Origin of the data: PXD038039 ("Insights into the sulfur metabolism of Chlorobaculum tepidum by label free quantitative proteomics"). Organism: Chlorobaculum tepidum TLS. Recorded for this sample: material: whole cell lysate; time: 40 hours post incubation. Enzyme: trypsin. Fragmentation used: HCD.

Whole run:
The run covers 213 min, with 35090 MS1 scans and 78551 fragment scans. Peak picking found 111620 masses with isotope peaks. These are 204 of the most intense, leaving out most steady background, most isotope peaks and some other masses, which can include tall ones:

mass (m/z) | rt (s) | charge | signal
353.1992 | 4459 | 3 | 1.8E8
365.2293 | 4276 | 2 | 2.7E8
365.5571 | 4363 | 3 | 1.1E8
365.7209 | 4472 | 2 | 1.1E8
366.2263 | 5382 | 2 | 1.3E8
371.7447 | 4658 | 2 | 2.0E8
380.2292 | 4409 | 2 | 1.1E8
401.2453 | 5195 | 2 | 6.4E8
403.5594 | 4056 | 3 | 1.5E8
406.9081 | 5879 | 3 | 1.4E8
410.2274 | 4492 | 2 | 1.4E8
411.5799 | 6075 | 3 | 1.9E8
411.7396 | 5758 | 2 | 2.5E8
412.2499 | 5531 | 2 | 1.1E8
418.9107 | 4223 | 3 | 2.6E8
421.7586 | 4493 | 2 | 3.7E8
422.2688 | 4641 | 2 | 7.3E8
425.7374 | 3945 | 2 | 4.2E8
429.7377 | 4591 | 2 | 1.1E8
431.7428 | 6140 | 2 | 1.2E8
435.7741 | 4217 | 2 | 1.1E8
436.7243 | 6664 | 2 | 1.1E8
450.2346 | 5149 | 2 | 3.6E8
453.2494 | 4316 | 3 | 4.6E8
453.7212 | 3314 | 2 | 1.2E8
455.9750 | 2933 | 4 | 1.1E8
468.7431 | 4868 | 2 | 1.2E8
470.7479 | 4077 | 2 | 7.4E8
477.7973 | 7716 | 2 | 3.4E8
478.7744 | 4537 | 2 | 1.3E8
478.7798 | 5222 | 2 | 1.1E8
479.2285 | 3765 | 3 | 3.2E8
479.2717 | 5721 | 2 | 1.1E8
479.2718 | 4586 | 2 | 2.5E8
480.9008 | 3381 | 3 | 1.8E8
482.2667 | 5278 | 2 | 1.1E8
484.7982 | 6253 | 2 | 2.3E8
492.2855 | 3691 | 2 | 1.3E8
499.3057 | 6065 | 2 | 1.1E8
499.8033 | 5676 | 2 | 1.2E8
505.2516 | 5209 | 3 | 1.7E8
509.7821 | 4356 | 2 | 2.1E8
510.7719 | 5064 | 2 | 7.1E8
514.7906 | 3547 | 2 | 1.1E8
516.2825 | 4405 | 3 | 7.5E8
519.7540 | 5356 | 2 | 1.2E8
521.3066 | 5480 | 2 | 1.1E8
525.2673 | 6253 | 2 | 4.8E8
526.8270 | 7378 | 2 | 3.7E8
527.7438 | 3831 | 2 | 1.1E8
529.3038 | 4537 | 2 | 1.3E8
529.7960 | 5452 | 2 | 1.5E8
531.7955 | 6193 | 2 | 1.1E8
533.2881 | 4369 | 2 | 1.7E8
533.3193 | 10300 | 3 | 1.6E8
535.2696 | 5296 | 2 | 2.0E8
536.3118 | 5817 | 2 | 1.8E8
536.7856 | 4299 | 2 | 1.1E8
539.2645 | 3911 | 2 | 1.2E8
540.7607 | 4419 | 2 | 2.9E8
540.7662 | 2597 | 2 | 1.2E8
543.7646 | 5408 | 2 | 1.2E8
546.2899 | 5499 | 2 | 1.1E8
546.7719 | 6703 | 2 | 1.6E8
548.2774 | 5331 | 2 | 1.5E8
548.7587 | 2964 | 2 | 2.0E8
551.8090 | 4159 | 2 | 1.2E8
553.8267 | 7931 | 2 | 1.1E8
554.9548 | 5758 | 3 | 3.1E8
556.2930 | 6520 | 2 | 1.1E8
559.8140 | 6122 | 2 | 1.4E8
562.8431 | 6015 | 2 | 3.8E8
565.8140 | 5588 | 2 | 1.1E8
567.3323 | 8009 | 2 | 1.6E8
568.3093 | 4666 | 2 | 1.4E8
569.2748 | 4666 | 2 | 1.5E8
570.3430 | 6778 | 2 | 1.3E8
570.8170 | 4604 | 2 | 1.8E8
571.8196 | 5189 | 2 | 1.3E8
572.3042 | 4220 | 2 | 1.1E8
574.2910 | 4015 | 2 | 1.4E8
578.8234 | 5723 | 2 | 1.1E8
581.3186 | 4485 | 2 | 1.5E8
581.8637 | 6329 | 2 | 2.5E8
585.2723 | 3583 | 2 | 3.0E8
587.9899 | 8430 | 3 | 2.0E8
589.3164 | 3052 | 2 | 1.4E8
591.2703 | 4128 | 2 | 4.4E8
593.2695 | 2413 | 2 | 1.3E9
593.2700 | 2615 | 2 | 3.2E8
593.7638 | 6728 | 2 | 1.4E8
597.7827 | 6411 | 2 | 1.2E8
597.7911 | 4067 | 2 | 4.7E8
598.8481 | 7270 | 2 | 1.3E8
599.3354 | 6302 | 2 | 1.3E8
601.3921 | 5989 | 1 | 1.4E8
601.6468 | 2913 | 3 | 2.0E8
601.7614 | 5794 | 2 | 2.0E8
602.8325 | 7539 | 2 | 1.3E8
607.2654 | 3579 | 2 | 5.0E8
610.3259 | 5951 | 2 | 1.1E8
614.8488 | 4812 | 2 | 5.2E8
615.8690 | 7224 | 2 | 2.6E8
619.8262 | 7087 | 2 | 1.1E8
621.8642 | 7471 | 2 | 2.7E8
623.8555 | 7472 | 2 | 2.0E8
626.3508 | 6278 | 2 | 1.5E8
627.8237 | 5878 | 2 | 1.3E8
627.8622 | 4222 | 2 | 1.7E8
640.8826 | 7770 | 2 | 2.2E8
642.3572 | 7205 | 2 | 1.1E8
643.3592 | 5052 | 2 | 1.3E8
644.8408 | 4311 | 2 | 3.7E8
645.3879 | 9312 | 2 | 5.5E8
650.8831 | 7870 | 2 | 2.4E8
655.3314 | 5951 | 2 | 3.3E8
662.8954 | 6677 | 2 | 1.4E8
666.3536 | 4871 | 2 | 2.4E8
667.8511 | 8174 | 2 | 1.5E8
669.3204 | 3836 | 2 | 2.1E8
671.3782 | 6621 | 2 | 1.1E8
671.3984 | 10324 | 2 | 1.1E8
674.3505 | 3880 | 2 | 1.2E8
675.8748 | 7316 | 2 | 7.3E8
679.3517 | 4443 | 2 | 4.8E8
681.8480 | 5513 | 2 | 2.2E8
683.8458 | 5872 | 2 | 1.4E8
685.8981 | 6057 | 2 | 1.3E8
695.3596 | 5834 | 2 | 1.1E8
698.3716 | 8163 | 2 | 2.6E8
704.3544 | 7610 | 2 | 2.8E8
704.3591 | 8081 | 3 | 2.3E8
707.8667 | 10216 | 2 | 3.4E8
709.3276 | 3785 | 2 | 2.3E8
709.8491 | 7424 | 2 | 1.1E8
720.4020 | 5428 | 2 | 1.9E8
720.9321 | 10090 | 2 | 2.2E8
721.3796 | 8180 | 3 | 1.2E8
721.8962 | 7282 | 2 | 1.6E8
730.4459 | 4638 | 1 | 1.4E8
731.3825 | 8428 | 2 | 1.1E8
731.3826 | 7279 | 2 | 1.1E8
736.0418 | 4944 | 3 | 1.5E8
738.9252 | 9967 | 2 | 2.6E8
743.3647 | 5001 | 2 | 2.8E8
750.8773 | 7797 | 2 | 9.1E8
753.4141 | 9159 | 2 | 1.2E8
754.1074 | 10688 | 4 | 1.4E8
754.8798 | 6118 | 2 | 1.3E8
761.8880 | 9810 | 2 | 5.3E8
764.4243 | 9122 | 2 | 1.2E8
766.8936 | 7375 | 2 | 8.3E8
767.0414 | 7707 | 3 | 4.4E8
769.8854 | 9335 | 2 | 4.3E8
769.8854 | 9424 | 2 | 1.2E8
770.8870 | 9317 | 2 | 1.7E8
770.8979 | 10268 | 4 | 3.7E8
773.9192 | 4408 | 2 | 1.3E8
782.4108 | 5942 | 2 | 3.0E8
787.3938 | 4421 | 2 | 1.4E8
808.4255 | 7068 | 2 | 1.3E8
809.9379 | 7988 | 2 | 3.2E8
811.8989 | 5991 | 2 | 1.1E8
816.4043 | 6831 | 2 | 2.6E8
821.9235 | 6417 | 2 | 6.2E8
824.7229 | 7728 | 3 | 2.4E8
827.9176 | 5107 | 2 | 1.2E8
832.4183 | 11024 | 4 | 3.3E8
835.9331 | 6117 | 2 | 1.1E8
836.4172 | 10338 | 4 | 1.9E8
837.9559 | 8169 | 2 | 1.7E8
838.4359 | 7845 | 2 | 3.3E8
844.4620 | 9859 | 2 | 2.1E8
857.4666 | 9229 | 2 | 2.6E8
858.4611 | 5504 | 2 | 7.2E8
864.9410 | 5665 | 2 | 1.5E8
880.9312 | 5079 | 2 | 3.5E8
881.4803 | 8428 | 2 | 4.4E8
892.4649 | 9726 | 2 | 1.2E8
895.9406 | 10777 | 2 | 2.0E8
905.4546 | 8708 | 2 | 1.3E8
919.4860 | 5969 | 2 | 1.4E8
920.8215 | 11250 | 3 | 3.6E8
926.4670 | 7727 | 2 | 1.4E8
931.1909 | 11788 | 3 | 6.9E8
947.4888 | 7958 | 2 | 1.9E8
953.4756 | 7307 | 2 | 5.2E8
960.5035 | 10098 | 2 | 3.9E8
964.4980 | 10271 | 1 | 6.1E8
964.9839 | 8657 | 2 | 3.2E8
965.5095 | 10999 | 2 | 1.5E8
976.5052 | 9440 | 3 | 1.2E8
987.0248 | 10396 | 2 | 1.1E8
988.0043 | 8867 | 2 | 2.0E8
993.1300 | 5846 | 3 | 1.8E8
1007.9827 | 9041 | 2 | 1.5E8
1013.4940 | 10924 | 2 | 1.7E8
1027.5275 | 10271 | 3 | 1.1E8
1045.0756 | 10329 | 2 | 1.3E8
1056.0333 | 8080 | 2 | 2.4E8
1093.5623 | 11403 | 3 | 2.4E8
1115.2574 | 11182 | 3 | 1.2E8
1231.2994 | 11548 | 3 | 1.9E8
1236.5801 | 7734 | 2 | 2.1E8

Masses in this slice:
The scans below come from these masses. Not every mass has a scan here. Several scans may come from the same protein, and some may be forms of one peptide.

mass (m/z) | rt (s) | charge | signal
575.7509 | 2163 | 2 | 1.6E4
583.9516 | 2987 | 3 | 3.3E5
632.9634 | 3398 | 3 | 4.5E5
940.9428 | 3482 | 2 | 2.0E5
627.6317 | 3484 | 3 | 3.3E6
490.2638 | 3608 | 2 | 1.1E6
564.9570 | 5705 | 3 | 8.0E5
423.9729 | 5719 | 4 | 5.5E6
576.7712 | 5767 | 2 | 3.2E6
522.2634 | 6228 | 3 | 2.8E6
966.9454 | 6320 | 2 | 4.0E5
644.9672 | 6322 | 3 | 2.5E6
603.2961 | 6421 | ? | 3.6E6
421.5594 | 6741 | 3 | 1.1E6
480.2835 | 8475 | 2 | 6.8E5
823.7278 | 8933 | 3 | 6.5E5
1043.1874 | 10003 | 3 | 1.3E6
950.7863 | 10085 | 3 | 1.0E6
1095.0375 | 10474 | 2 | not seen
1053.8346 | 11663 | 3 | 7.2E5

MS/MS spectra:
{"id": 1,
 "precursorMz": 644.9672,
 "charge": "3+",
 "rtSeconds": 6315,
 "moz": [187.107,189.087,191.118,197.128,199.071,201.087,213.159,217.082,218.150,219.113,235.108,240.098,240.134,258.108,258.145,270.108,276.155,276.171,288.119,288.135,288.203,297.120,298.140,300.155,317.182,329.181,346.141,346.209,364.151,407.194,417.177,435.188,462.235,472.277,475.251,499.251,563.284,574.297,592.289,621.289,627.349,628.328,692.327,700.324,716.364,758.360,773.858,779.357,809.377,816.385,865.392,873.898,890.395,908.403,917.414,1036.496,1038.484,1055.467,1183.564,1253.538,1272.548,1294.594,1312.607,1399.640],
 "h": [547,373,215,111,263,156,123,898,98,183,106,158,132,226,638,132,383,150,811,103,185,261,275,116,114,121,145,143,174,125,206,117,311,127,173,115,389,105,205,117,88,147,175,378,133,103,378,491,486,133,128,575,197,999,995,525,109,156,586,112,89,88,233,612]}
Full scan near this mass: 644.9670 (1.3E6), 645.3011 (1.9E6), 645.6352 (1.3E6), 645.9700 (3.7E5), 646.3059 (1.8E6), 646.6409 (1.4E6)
Ions assigned: y7 = 908.40; y15^2+ = 917.41; int. SE = 217.08; int. SEA = 288.12; y2-H2O = 258.15; y11 = 1399.64; y9 = 1183.56; y14^2+ = 873.90; b2 = 187.11; y8 = 1036.50; y6 = 779.36; y13^2+ = 809.38; y4 = 563.28; y2 = 276.16; y11^2+ = 700.32; y12^2+ = 773.86; int. SE-CO = 189.09; y3 = 462.24; b3-H2O = 298.14; int. SE-H2O = 199.07; y10 = 1312.61; int. AF-CO = 191.12; int. ETW = 417.18; y9^2+ = 592.29; y7-H2O = 890.40; int. AF = 219.11; y5 = 692.33; int. FSE = 364.15; int. EA = 201.09; int. FK = 276.17; int. FSE-H2O = 346.14; int. SEA-H2O = 270.11; y14-NH3^2+ = 865.39; b6 = 621.29; int. SEAF = 435.19; int. FS = 235.11; int. TW = 288.14; y10-H2O = 1294.59
Assignment: VSEAFSEFKESETWEK
Chance of being right: 0.99
Lower-ranked matches: none
Source protein: DUF883 domain-containing protein (CT1767, Q8KBL9)

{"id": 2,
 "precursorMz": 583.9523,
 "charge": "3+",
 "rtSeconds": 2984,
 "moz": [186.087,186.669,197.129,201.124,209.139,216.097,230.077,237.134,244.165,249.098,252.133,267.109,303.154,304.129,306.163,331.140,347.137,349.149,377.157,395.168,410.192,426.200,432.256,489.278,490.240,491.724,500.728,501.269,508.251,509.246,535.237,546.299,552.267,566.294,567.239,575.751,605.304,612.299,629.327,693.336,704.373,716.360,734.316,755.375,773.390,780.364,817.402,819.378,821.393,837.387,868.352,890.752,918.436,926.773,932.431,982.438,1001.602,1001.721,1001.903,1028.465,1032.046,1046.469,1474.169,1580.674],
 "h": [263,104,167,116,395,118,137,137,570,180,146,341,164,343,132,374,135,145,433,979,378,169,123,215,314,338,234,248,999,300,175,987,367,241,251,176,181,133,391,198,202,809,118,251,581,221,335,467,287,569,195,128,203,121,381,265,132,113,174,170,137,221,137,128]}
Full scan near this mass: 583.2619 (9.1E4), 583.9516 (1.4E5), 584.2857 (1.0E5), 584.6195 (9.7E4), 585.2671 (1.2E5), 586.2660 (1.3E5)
Ions assigned: b4 = 508.25; b3 = 395.17; y6 = 716.36; y2 = 244.17; b3-H2O = 377.16; y5 = 629.33; y8 = 932.43; b2 = 267.11; y7 = 817.40; b4-H2O = 490.24; y4 = 501.27; y9 = 1046.47; b6 = 704.37; b5 = 605.30; b2-H2O = 249.10; y9-H2O = 1028.47; int. PVND = 426.20; int. PV = 197.13; b5^2+ = 303.15; int. ND = 230.08; y5-NH3 = 612.30; y5-H2O^2+ = 306.16; int. SQ = 216.10
Assignment: EHQIPVNDTSQEQPK
Chance of being right: 0.99
Lower-ranked matches: none
Source protein: DUF883 domain-containing protein (CT1767, Q8KBL9)

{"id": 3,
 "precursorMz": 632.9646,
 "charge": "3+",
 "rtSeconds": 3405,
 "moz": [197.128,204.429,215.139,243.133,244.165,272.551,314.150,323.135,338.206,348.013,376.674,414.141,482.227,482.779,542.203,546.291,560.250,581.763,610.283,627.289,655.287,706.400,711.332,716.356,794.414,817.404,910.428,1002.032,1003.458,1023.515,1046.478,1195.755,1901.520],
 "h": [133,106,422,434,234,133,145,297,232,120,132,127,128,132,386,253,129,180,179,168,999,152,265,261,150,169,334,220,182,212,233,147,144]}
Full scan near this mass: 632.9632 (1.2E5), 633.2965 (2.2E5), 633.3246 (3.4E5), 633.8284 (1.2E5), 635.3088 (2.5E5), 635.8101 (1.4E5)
Compared with scan 2, this peptide measures about 147.04 Da heavier. Shared peaks include scan 2's y2, y6, y7 and y9. Moved by the same mass, divided by the ion's charge: scan 2's b2 to 414.14 (b3 here), b3 to 542.20 (b4 here), b4 to 655.29 (b5 here), b5^2+ to 376.67 (b6^2+ here).
Ions assigned: b5 = 655.29; b4 = 542.20; y6 = 716.36; y2 = 244.17; y9 = 1046.48; y7 = 817.40; parent-NH3^3+ = 627.29; b6^2+ = 376.67; b3 = 414.14
Assignment: M[Oxidation]EHQIPVNDTSQEQPK
Chance of being right: 0.99
Lower-ranked matches: none
Source protein: DUF883 domain-containing protein (CT1767, Q8KBL9)
Another precursor seems to contribute: EIIAQTGATSM[Oxidation]K (2+), giving b2 = 243.13; y4 = 482.23; y6 = 610.28; y7 = 711.33; y9 = 910.43; y10 = 1023.52

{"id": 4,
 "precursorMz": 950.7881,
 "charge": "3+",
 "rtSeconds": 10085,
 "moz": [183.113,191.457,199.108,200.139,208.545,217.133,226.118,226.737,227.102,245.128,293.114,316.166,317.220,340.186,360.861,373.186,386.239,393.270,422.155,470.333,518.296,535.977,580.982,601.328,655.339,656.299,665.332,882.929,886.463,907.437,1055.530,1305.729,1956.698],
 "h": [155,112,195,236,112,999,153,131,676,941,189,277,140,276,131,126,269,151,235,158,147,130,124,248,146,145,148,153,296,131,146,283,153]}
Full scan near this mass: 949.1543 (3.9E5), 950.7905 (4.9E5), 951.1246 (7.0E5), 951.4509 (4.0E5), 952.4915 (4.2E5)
Ions assigned: none
Assignment: no reliable match

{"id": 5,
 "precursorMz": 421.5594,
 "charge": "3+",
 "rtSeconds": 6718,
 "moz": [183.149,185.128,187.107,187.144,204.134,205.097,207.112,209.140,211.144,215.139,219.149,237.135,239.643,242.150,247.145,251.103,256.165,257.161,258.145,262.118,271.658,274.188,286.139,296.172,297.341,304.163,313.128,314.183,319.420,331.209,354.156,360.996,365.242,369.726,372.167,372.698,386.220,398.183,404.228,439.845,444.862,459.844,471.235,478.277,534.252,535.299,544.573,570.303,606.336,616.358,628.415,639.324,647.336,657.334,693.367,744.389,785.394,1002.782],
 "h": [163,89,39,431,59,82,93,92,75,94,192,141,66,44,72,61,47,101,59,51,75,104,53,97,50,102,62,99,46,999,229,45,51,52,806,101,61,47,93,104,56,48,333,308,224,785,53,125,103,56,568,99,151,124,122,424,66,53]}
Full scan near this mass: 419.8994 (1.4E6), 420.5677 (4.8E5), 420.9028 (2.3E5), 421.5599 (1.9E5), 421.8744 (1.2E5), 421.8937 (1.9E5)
Ions assigned: y3 = 331.21; b3 = 372.17; y5 = 535.30; b4 = 471.24; y4 = 478.28; b3-H2O = 354.16; int. HV = 237.14; b5 = 570.30; b6 = 657.33; y7 = 693.37; y2 = 274.19; y6 = 606.34; y2-NH3 = 257.16; b6-H2O = 639.32; y3-NH3 = 314.18; a2 = 207.11; int. HV-CO = 209.14; int. GF = 205.10; y4^2+ = 239.64; b8 = 785.39; int. VSA = 258.15; int. GFG = 262.12; int. VS = 187.11
Assignment: SFHVVSAGFGVR
Chance of being right: 0.99
Lower-ranked matches: none
Source protein: Demethylmenaquinone methyltransferase (menG, Q8KF69)

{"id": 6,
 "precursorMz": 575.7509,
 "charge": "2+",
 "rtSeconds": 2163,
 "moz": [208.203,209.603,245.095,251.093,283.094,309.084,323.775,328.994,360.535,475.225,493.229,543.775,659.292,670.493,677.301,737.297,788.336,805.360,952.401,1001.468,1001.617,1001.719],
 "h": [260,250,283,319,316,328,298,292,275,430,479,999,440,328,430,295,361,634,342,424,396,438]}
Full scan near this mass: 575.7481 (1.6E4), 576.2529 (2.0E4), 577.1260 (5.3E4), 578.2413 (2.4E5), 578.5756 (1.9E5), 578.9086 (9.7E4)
Ions assigned: none
Assignment: unidentified

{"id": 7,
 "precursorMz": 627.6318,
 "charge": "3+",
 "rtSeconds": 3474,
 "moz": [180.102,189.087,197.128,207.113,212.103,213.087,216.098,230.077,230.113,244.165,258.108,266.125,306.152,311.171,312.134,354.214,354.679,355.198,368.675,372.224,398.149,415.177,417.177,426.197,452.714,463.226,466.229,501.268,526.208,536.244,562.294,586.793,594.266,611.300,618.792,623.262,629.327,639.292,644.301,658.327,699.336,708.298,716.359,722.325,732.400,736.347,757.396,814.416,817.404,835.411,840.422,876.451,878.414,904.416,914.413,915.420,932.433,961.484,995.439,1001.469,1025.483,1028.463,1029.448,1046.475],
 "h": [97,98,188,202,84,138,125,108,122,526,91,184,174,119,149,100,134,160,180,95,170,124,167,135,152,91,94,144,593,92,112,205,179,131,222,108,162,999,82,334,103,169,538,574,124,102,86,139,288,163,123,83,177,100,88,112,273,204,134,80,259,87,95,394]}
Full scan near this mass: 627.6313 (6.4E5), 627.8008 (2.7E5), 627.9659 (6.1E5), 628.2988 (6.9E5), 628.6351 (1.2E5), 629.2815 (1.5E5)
Relative to scan 3, this peptide measures about 16.00 Da lighter. Recurring here: that scan's y2, y6, y7 and y9. Shifted by that mass, divided by the ion's charge: that scan's b3 to 398.15, b4 to 526.21, b5 to 639.29, b6^2+ to 368.68.
Ions assigned: b5 = 639.29; b4 = 526.21; y6 = 716.36; y2 = 244.17; y9 = 1046.48; y7 = 817.40; y8 = 932.43; int. PV = 197.13; int. HQ = 266.13; b6^2+ = 368.68; b3 = 398.15; b7 = 835.41; y5 = 629.33; y3-NH3 = 355.20; y4 = 501.27; int. PVND = 426.20; a5 = 611.30; int. SQ = 216.10; int. PVN = 311.17; int. ND = 230.08; y6-NH3 = 699.34; b6 = 736.35; y3-H2O = 354.21; int. TS = 189.09; y9-NH3 = 1029.45; y3 = 372.22; b8-H2O^2+ = 466.23; int. QE = 258.11; y8-H2O = 914.41; y9-H2O = 1028.46
Assignment: MEHQIPVNDTSQEQPK
Chance of being right: 0.99
Lower-ranked matches: none
Source protein: DUF883 domain-containing protein (CT1767, Q8KBL9)
Another precursor seems to contribute: QTFGVGAGQM[Oxidation]SR (2+), giving b2 = 230.11; y5 = 594.27; y7 = 722.33; y9 = 878.41; y10 = 1025.48

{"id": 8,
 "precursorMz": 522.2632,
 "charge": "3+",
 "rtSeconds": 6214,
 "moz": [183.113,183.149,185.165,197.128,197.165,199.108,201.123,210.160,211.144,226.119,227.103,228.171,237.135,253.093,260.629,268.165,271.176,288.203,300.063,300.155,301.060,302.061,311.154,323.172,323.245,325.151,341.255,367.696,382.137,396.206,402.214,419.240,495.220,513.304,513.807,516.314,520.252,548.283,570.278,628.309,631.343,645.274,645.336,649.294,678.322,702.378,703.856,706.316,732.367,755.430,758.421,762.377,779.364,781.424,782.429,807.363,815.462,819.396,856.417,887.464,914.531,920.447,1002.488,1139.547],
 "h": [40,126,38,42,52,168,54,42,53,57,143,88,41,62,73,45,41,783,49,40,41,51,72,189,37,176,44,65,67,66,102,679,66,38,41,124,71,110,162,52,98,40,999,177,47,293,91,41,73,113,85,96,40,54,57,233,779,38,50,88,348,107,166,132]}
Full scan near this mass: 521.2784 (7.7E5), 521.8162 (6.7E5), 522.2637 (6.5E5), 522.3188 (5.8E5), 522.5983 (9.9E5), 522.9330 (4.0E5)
Ions assigned: y5 = 645.34; y3 = 419.24; b8 = 807.36; y5^2+ = 323.17; int. PAVHDE = 649.29; y8 = 1002.49; y9^2+ = 570.28; y9 = 1139.55; y4 = 548.28; b9 = 920.45; y3-NH3 = 402.21; y12^2+ = 703.86; y7 = 887.46; y6 = 758.42; y13^2+ = 732.37; int. PAVHD = 520.25; int. HDE = 382.14; int. HDEI = 495.22; int. GPA = 226.12; y5-NH3 = 628.31; b7 = 678.32; int. PAV = 268.17; a8 = 779.36
Assignment: TGPAVHDEIPEPFR
Chance of being right: 0.99
Lower-ranked matches: none
Source protein: DUF883 domain-containing protein (CT1767, Q8KBL9)
Another precursor seems to contribute: KVLADLDLR (2+), giving b2 = 228.17; y2 = 288.20; b3 = 341.26; y4 = 516.31; y5 = 631.34; y6 = 702.38; b7 = 755.43; y7 = 815.46; y8 = 914.53

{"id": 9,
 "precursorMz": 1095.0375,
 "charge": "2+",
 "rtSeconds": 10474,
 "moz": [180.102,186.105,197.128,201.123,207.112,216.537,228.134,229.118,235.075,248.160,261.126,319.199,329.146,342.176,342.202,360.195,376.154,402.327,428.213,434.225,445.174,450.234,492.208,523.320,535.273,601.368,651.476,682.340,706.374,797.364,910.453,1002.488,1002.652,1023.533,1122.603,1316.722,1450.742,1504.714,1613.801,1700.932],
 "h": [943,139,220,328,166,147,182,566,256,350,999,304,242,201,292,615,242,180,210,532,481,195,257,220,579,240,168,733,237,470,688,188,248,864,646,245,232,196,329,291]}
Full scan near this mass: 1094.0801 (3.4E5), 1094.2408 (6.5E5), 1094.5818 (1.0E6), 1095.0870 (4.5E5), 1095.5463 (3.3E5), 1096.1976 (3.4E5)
Ions assigned: y9 = 1023.53; y6 = 682.34; y8 = 910.45; y10 = 1122.60; y5 = 535.27; b2 = 229.12; y4 = 434.23; y7 = 797.36; y2 = 248.16; y14 = 1613.80; a2 = 201.12; y3 = 319.20; b3 = 342.20; int. YDNV = 492.21; int. SM[Oxidation] = 235.08; int. DNV = 329.15; y13 = 1450.74; int. DNVV = 428.21
Assignment: IDLSM[Oxidation]YDNVVILDFTDATK
Chance of being right: 0.99
Lower-ranked matches: none
Source protein: DUF4410 domain-containing protein (CT1283, Q8KCX4)

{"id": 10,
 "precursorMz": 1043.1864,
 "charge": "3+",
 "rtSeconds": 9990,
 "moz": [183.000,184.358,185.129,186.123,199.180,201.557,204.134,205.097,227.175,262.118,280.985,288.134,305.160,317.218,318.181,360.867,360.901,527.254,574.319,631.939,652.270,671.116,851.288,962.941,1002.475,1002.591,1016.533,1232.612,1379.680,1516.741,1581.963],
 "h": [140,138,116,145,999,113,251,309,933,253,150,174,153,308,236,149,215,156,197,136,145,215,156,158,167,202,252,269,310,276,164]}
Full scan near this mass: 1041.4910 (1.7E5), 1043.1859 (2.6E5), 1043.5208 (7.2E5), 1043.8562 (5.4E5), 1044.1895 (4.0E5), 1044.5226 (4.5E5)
Ions assigned: a2 = 199.18; b2 = 227.18; y12 = 1379.68; int. GF = 205.10; y3 = 317.22; y13 = 1516.74; y11 = 1232.61; int. FN = 262.12; y9 = 1016.53; y2 = 204.13; int. IGF = 318.18; y5 = 574.32; y2-H2O = 186.12
Assignment: LLIGFGAGSSYFNANVHFTDSLNQQELGK
Chance of being right: 0.90
Lower-ranked matches: none
Source protein: DUF4410 domain-containing protein (CT1283, Q8KCX4)

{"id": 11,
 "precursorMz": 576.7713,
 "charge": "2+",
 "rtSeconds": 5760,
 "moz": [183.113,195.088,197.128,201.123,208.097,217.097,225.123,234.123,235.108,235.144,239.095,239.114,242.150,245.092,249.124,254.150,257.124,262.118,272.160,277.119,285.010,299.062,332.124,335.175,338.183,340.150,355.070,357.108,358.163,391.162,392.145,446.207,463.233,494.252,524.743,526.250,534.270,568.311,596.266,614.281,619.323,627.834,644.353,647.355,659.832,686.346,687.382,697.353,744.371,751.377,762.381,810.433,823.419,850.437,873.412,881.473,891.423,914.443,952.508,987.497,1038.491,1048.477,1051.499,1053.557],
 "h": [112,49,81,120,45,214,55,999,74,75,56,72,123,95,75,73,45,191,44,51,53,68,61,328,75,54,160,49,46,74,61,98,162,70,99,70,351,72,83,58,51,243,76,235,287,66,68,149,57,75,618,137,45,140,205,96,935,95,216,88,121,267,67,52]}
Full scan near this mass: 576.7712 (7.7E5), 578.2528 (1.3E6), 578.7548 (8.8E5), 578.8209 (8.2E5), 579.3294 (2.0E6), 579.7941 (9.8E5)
Ions assigned: a2 = 234.12; y8 = 891.42; y7 = 762.38; y5 = 534.27; y3 = 335.18; y6 = 647.36; y8-H2O = 873.41; b2 = 262.12; y4 = 463.23; y9 = 1038.49; y4-NH3 = 446.21; b2-NH3 = 245.09; int. FE-CO = 249.12; b3 = 391.16; int. FED = 392.15; y7-H2O = 744.37; int. EDL-H2O = 340.15; int. FE = 277.12; int. EDL = 358.16; int. AQG = 257.12
Assignment: NFEDLAQGMK
Chance of being right: 0.99
Lower-ranked matches: none
Source protein: Demethylmenaquinone methyltransferase (menG, Q8KF69)

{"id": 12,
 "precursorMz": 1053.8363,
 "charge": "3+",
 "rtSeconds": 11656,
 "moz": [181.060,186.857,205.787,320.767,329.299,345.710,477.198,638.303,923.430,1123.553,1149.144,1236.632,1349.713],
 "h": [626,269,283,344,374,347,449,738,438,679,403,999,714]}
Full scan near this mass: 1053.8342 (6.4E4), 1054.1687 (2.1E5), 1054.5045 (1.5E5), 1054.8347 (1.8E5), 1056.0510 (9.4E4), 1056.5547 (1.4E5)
Ions assigned: y10 = 1236.63; y4 = 638.30; y11 = 1349.71; y9 = 1123.55; int. PTYD = 477.20; y7 = 923.43
Assignment: NM[Oxidation]FDEVAPTYDFLNHLLSLGIDNYWR
Chance of being right: 0.60
Lower-ranked matches: none
Source protein: Demethylmenaquinone methyltransferase (menG, Q8KF69), if the peptide is right

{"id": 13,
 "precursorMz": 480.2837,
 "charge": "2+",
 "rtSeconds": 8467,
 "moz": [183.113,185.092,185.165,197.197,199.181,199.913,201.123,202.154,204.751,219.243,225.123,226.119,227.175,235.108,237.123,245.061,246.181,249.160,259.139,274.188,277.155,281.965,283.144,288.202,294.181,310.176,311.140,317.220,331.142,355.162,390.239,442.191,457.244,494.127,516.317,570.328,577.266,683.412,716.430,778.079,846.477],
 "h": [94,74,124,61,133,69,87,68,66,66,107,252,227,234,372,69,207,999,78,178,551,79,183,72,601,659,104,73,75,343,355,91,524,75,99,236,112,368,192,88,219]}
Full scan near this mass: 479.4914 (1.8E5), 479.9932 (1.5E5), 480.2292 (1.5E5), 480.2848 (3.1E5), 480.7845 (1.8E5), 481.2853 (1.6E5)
Ions assigned: a2 = 249.16; y2 = 294.18; b2 = 277.16; y3 = 457.24; y5 = 683.41; b3 = 390.24; y4 = 570.33; int. LI = 227.18; y6 = 846.48; int. YF-CO = 283.14; int. LI-CO = 199.18; int. YF = 311.14
Assignment: LYLIYFK
Chance of being right: 0.99
Lower-ranked matches: none
Source protein: Demethylmenaquinone methyltransferase (menG, Q8KF69)

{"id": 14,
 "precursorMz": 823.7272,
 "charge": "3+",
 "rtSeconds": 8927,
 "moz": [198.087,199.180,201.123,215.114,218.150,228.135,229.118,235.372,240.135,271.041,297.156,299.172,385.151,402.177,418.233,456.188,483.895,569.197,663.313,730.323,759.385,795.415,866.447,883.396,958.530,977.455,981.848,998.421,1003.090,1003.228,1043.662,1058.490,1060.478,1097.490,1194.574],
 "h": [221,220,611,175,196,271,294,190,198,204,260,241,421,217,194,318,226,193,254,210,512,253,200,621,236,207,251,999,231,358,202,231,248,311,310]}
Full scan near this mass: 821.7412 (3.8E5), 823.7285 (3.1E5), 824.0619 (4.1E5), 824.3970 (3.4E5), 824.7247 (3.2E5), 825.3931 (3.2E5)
Ions assigned: y9 = 998.42; y8 = 883.40; y2-NH3 = 201.12; b3-NH3 = 385.15; b4-NH3 = 456.19; y10 = 1097.49; int. LGG = 228.14; y6 = 663.31; b8-H2O = 795.42; int. ALGG = 299.17; b2-H2O = 198.09; b3 = 402.18; b9-H2O = 866.45; y2 = 218.15; y4 = 418.23
Assignment: QSWALGGIAASTQTVDGYMNEAAK
Chance of being right: 0.90
Lower-ranked matches: none
Source protein: DUF4410 domain-containing protein (CT1283, Q8KCX4)

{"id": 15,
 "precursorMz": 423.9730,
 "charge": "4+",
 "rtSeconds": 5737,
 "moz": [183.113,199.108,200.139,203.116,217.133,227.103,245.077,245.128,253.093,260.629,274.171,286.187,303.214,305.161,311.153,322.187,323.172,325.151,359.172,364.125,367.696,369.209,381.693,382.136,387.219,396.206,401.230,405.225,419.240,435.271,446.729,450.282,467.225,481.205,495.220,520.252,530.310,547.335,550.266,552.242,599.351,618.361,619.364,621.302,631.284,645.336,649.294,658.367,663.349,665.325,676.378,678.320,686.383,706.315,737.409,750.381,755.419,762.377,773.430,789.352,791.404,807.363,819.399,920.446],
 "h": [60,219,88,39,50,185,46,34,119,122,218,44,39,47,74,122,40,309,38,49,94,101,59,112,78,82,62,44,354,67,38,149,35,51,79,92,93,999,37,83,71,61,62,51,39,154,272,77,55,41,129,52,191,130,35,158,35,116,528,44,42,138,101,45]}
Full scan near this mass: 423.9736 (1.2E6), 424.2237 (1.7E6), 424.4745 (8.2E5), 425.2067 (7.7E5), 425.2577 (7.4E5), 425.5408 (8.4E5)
Against scan 8, the neutral mass is about 128.10 Da heavier. Recurring here: that scan's b7, b8 and b9. Moved by the same mass, divided by the ion's charge: that scan's y3 to 547.34 (y4 here), y4 to 676.38 (y5 here), y5 to 773.43 (y6 here), y5^2+ to 387.22 (y6^2+ here).
Ions assigned: y4 = 547.34; y6 = 773.43; int. PAVHDE = 649.29; y4^2+ = 274.17; y3 = 450.28; b8 = 807.36; y5 = 676.38; int. HDE = 382.14; y4-NH3 = 530.31; int. PAVHD = 520.25; int. HDEI = 495.22; y6^2+ = 387.22; y5-H2O = 658.37; int. PFR = 401.23; b7 = 678.32; int. VHDE = 481.21; y3-NH3^2+ = 217.13; int. HDE-H2O = 364.13; b9 = 920.45; y2-NH3 = 286.19; int. PAVH = 405.23; b8-H2O = 789.35; y2 = 303.21; y6-H2O = 755.42
Assignment: TGPAVHDEIPEPFRK
Chance of being right: 0.99
Lower-ranked matches: none
Source protein: DUF883 domain-containing protein (CT1767, Q8KBL9)

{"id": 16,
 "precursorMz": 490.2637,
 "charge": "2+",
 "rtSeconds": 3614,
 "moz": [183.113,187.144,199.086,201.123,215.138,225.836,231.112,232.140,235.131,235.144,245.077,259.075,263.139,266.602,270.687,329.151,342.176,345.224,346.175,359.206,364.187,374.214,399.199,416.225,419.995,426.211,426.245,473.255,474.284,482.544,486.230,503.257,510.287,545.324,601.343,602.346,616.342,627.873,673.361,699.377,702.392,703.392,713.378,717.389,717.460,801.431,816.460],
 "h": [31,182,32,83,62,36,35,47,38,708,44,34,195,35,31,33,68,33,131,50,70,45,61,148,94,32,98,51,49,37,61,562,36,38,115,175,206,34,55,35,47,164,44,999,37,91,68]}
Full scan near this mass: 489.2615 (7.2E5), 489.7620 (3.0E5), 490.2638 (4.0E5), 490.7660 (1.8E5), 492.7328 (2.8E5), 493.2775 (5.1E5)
Ions assigned: y7 = 717.39; a2 = 235.14; y5 = 503.26; y6 = 616.34; b2 = 263.14; int. TI-CO = 187.14; y4 = 416.23; b3-H2O = 346.18; int. VT = 201.12; b3 = 364.19; y3-NH3 = 342.18; y8 = 816.46; int. TI = 215.14; y5-NH3 = 486.23; y4-NH3 = 399.20; y3 = 359.21; y7-H2O = 699.38; int. VT-H2O = 183.11
Assignment: YVTISGPSR
Chance of being right: 0.99
Lower-ranked matches: none
Source protein: LPS export ABC transporter periplasmic protein LptC (CT0253, Q8KFR9)

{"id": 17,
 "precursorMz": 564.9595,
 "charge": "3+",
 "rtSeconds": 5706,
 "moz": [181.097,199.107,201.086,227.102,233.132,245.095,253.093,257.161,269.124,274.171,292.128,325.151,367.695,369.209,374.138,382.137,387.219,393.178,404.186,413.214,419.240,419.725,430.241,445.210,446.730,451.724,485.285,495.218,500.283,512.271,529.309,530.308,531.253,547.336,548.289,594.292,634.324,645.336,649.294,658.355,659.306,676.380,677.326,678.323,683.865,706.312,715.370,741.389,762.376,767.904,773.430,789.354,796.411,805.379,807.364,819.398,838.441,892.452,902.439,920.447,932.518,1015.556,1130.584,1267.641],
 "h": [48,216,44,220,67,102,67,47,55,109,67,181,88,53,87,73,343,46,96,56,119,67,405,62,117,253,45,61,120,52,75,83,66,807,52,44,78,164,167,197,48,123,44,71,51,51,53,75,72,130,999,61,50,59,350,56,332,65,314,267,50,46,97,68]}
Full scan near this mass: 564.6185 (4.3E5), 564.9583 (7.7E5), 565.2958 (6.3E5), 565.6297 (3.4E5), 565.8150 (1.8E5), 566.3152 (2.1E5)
Same neutral mass as scan 15, at another charge. Recurring here: that scan's b7, b8, b9, y4, y4^2+, y5, y6 and y6^2+.
Ions assigned: y6 = 773.43; y4 = 547.34; b8 = 807.36; y6^2+ = 387.22; b9-H2O = 902.44; b9 = 920.45; b9-H2O^2+ = 451.72; int. PE = 227.10; int. PE-CO = 199.11; int. PAVHDE = 649.29; y13^2+ = 767.90; y5 = 676.38; y4^2+ = 274.17; y9 = 1130.58; b8^2+ = 404.19; y4-NH3 = 530.31; y10^2+ = 634.32; int. HDE = 382.14; b7 = 678.32; y10 = 1267.64; int. HD = 253.09; a9 = 892.45; b8-H2O = 789.35; int. HDEI = 495.22; y13^3+ = 512.27; y11^2+ = 683.87; y14^2+ = 796.41; y8 = 1015.56
Assignment: TGPAVHDEIPEPFRK
Chance of being right: 0.99
Lower-ranked matches: none
Source protein: DUF883 domain-containing protein (CT1767, Q8KBL9)

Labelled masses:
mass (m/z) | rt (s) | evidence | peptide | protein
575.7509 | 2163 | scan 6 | unknown | -
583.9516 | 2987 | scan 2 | EHQIPVNDTSQEQPK | DUF883 domain-containing protein (Q8KBL9)
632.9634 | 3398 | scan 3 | M[Oxidation]EHQIPVNDTSQEQPK | DUF883 domain-containing protein (Q8KBL9)
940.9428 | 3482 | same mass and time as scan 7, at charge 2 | MEHQIPVNDTSQEQPK | DUF883 domain-containing protein (Q8KBL9)
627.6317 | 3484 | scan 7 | MEHQIPVNDTSQEQPK | DUF883 domain-containing protein (Q8KBL9)
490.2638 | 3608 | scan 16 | YVTISGPSR | LPS export ABC transporter periplasmic protein LptC (Q8KFR9)
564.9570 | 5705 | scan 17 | TGPAVHDEIPEPFRK | DUF883 domain-containing protein (Q8KBL9)
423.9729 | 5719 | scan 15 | TGPAVHDEIPEPFRK | DUF883 domain-containing protein (Q8KBL9)
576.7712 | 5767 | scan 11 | NFEDLAQGMK | menG
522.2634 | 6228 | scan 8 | TGPAVHDEIPEPFR | DUF883 domain-containing protein (Q8KBL9)
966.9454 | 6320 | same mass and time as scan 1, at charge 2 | VSEAFSEFKESETWEK | DUF883 domain-containing protein (Q8KBL9)
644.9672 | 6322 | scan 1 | VSEAFSEFKESETWEK | DUF883 domain-containing protein (Q8KBL9)
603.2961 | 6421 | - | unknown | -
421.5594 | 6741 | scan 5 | SFHVVSAGFGVR | menG
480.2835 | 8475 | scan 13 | LYLIYFK | menG
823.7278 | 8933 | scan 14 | QSWALGGIAASTQTVDGYMNEAAK | DUF4410 domain-containing protein (Q8KCX4)
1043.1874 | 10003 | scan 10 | LLIGFGAGSSYFNANVHFTDSLNQQELGK | DUF4410 domain-containing protein (Q8KCX4)
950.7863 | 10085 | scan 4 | unknown | -
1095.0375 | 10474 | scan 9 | IDLSM[Oxidation]YDNVVILDFTDATK | DUF4410 domain-containing protein (Q8KCX4)
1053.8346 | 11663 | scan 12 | NM[Oxidation]FDEVAPTYDFLNHLLSLGIDNYWR (uncertain) | menG, if the peptide is right

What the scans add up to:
- Scans 1, 2, 3, 7, 8, 15 and 17: 5 peptides of DUF883 domain-containing protein (CT1767, Q8KBL9). These scans cover residues 1-31 and 36-51 of its 88 residues.
- Scans 5, 11 and 13: 3 peptides of Demethylmenaquinone methyltransferase (menG, Q8KF69). These scans cover residues 125-146 and 174-180 of its 242 residues. Scan 12 may belong here too.
- Scans 9, 10 and 14: 3 peptides of DUF4410 domain-containing protein (CT1283, Q8KCX4). These scans cover residues 32-50, 107-135 and 141-164 of its 189 residues.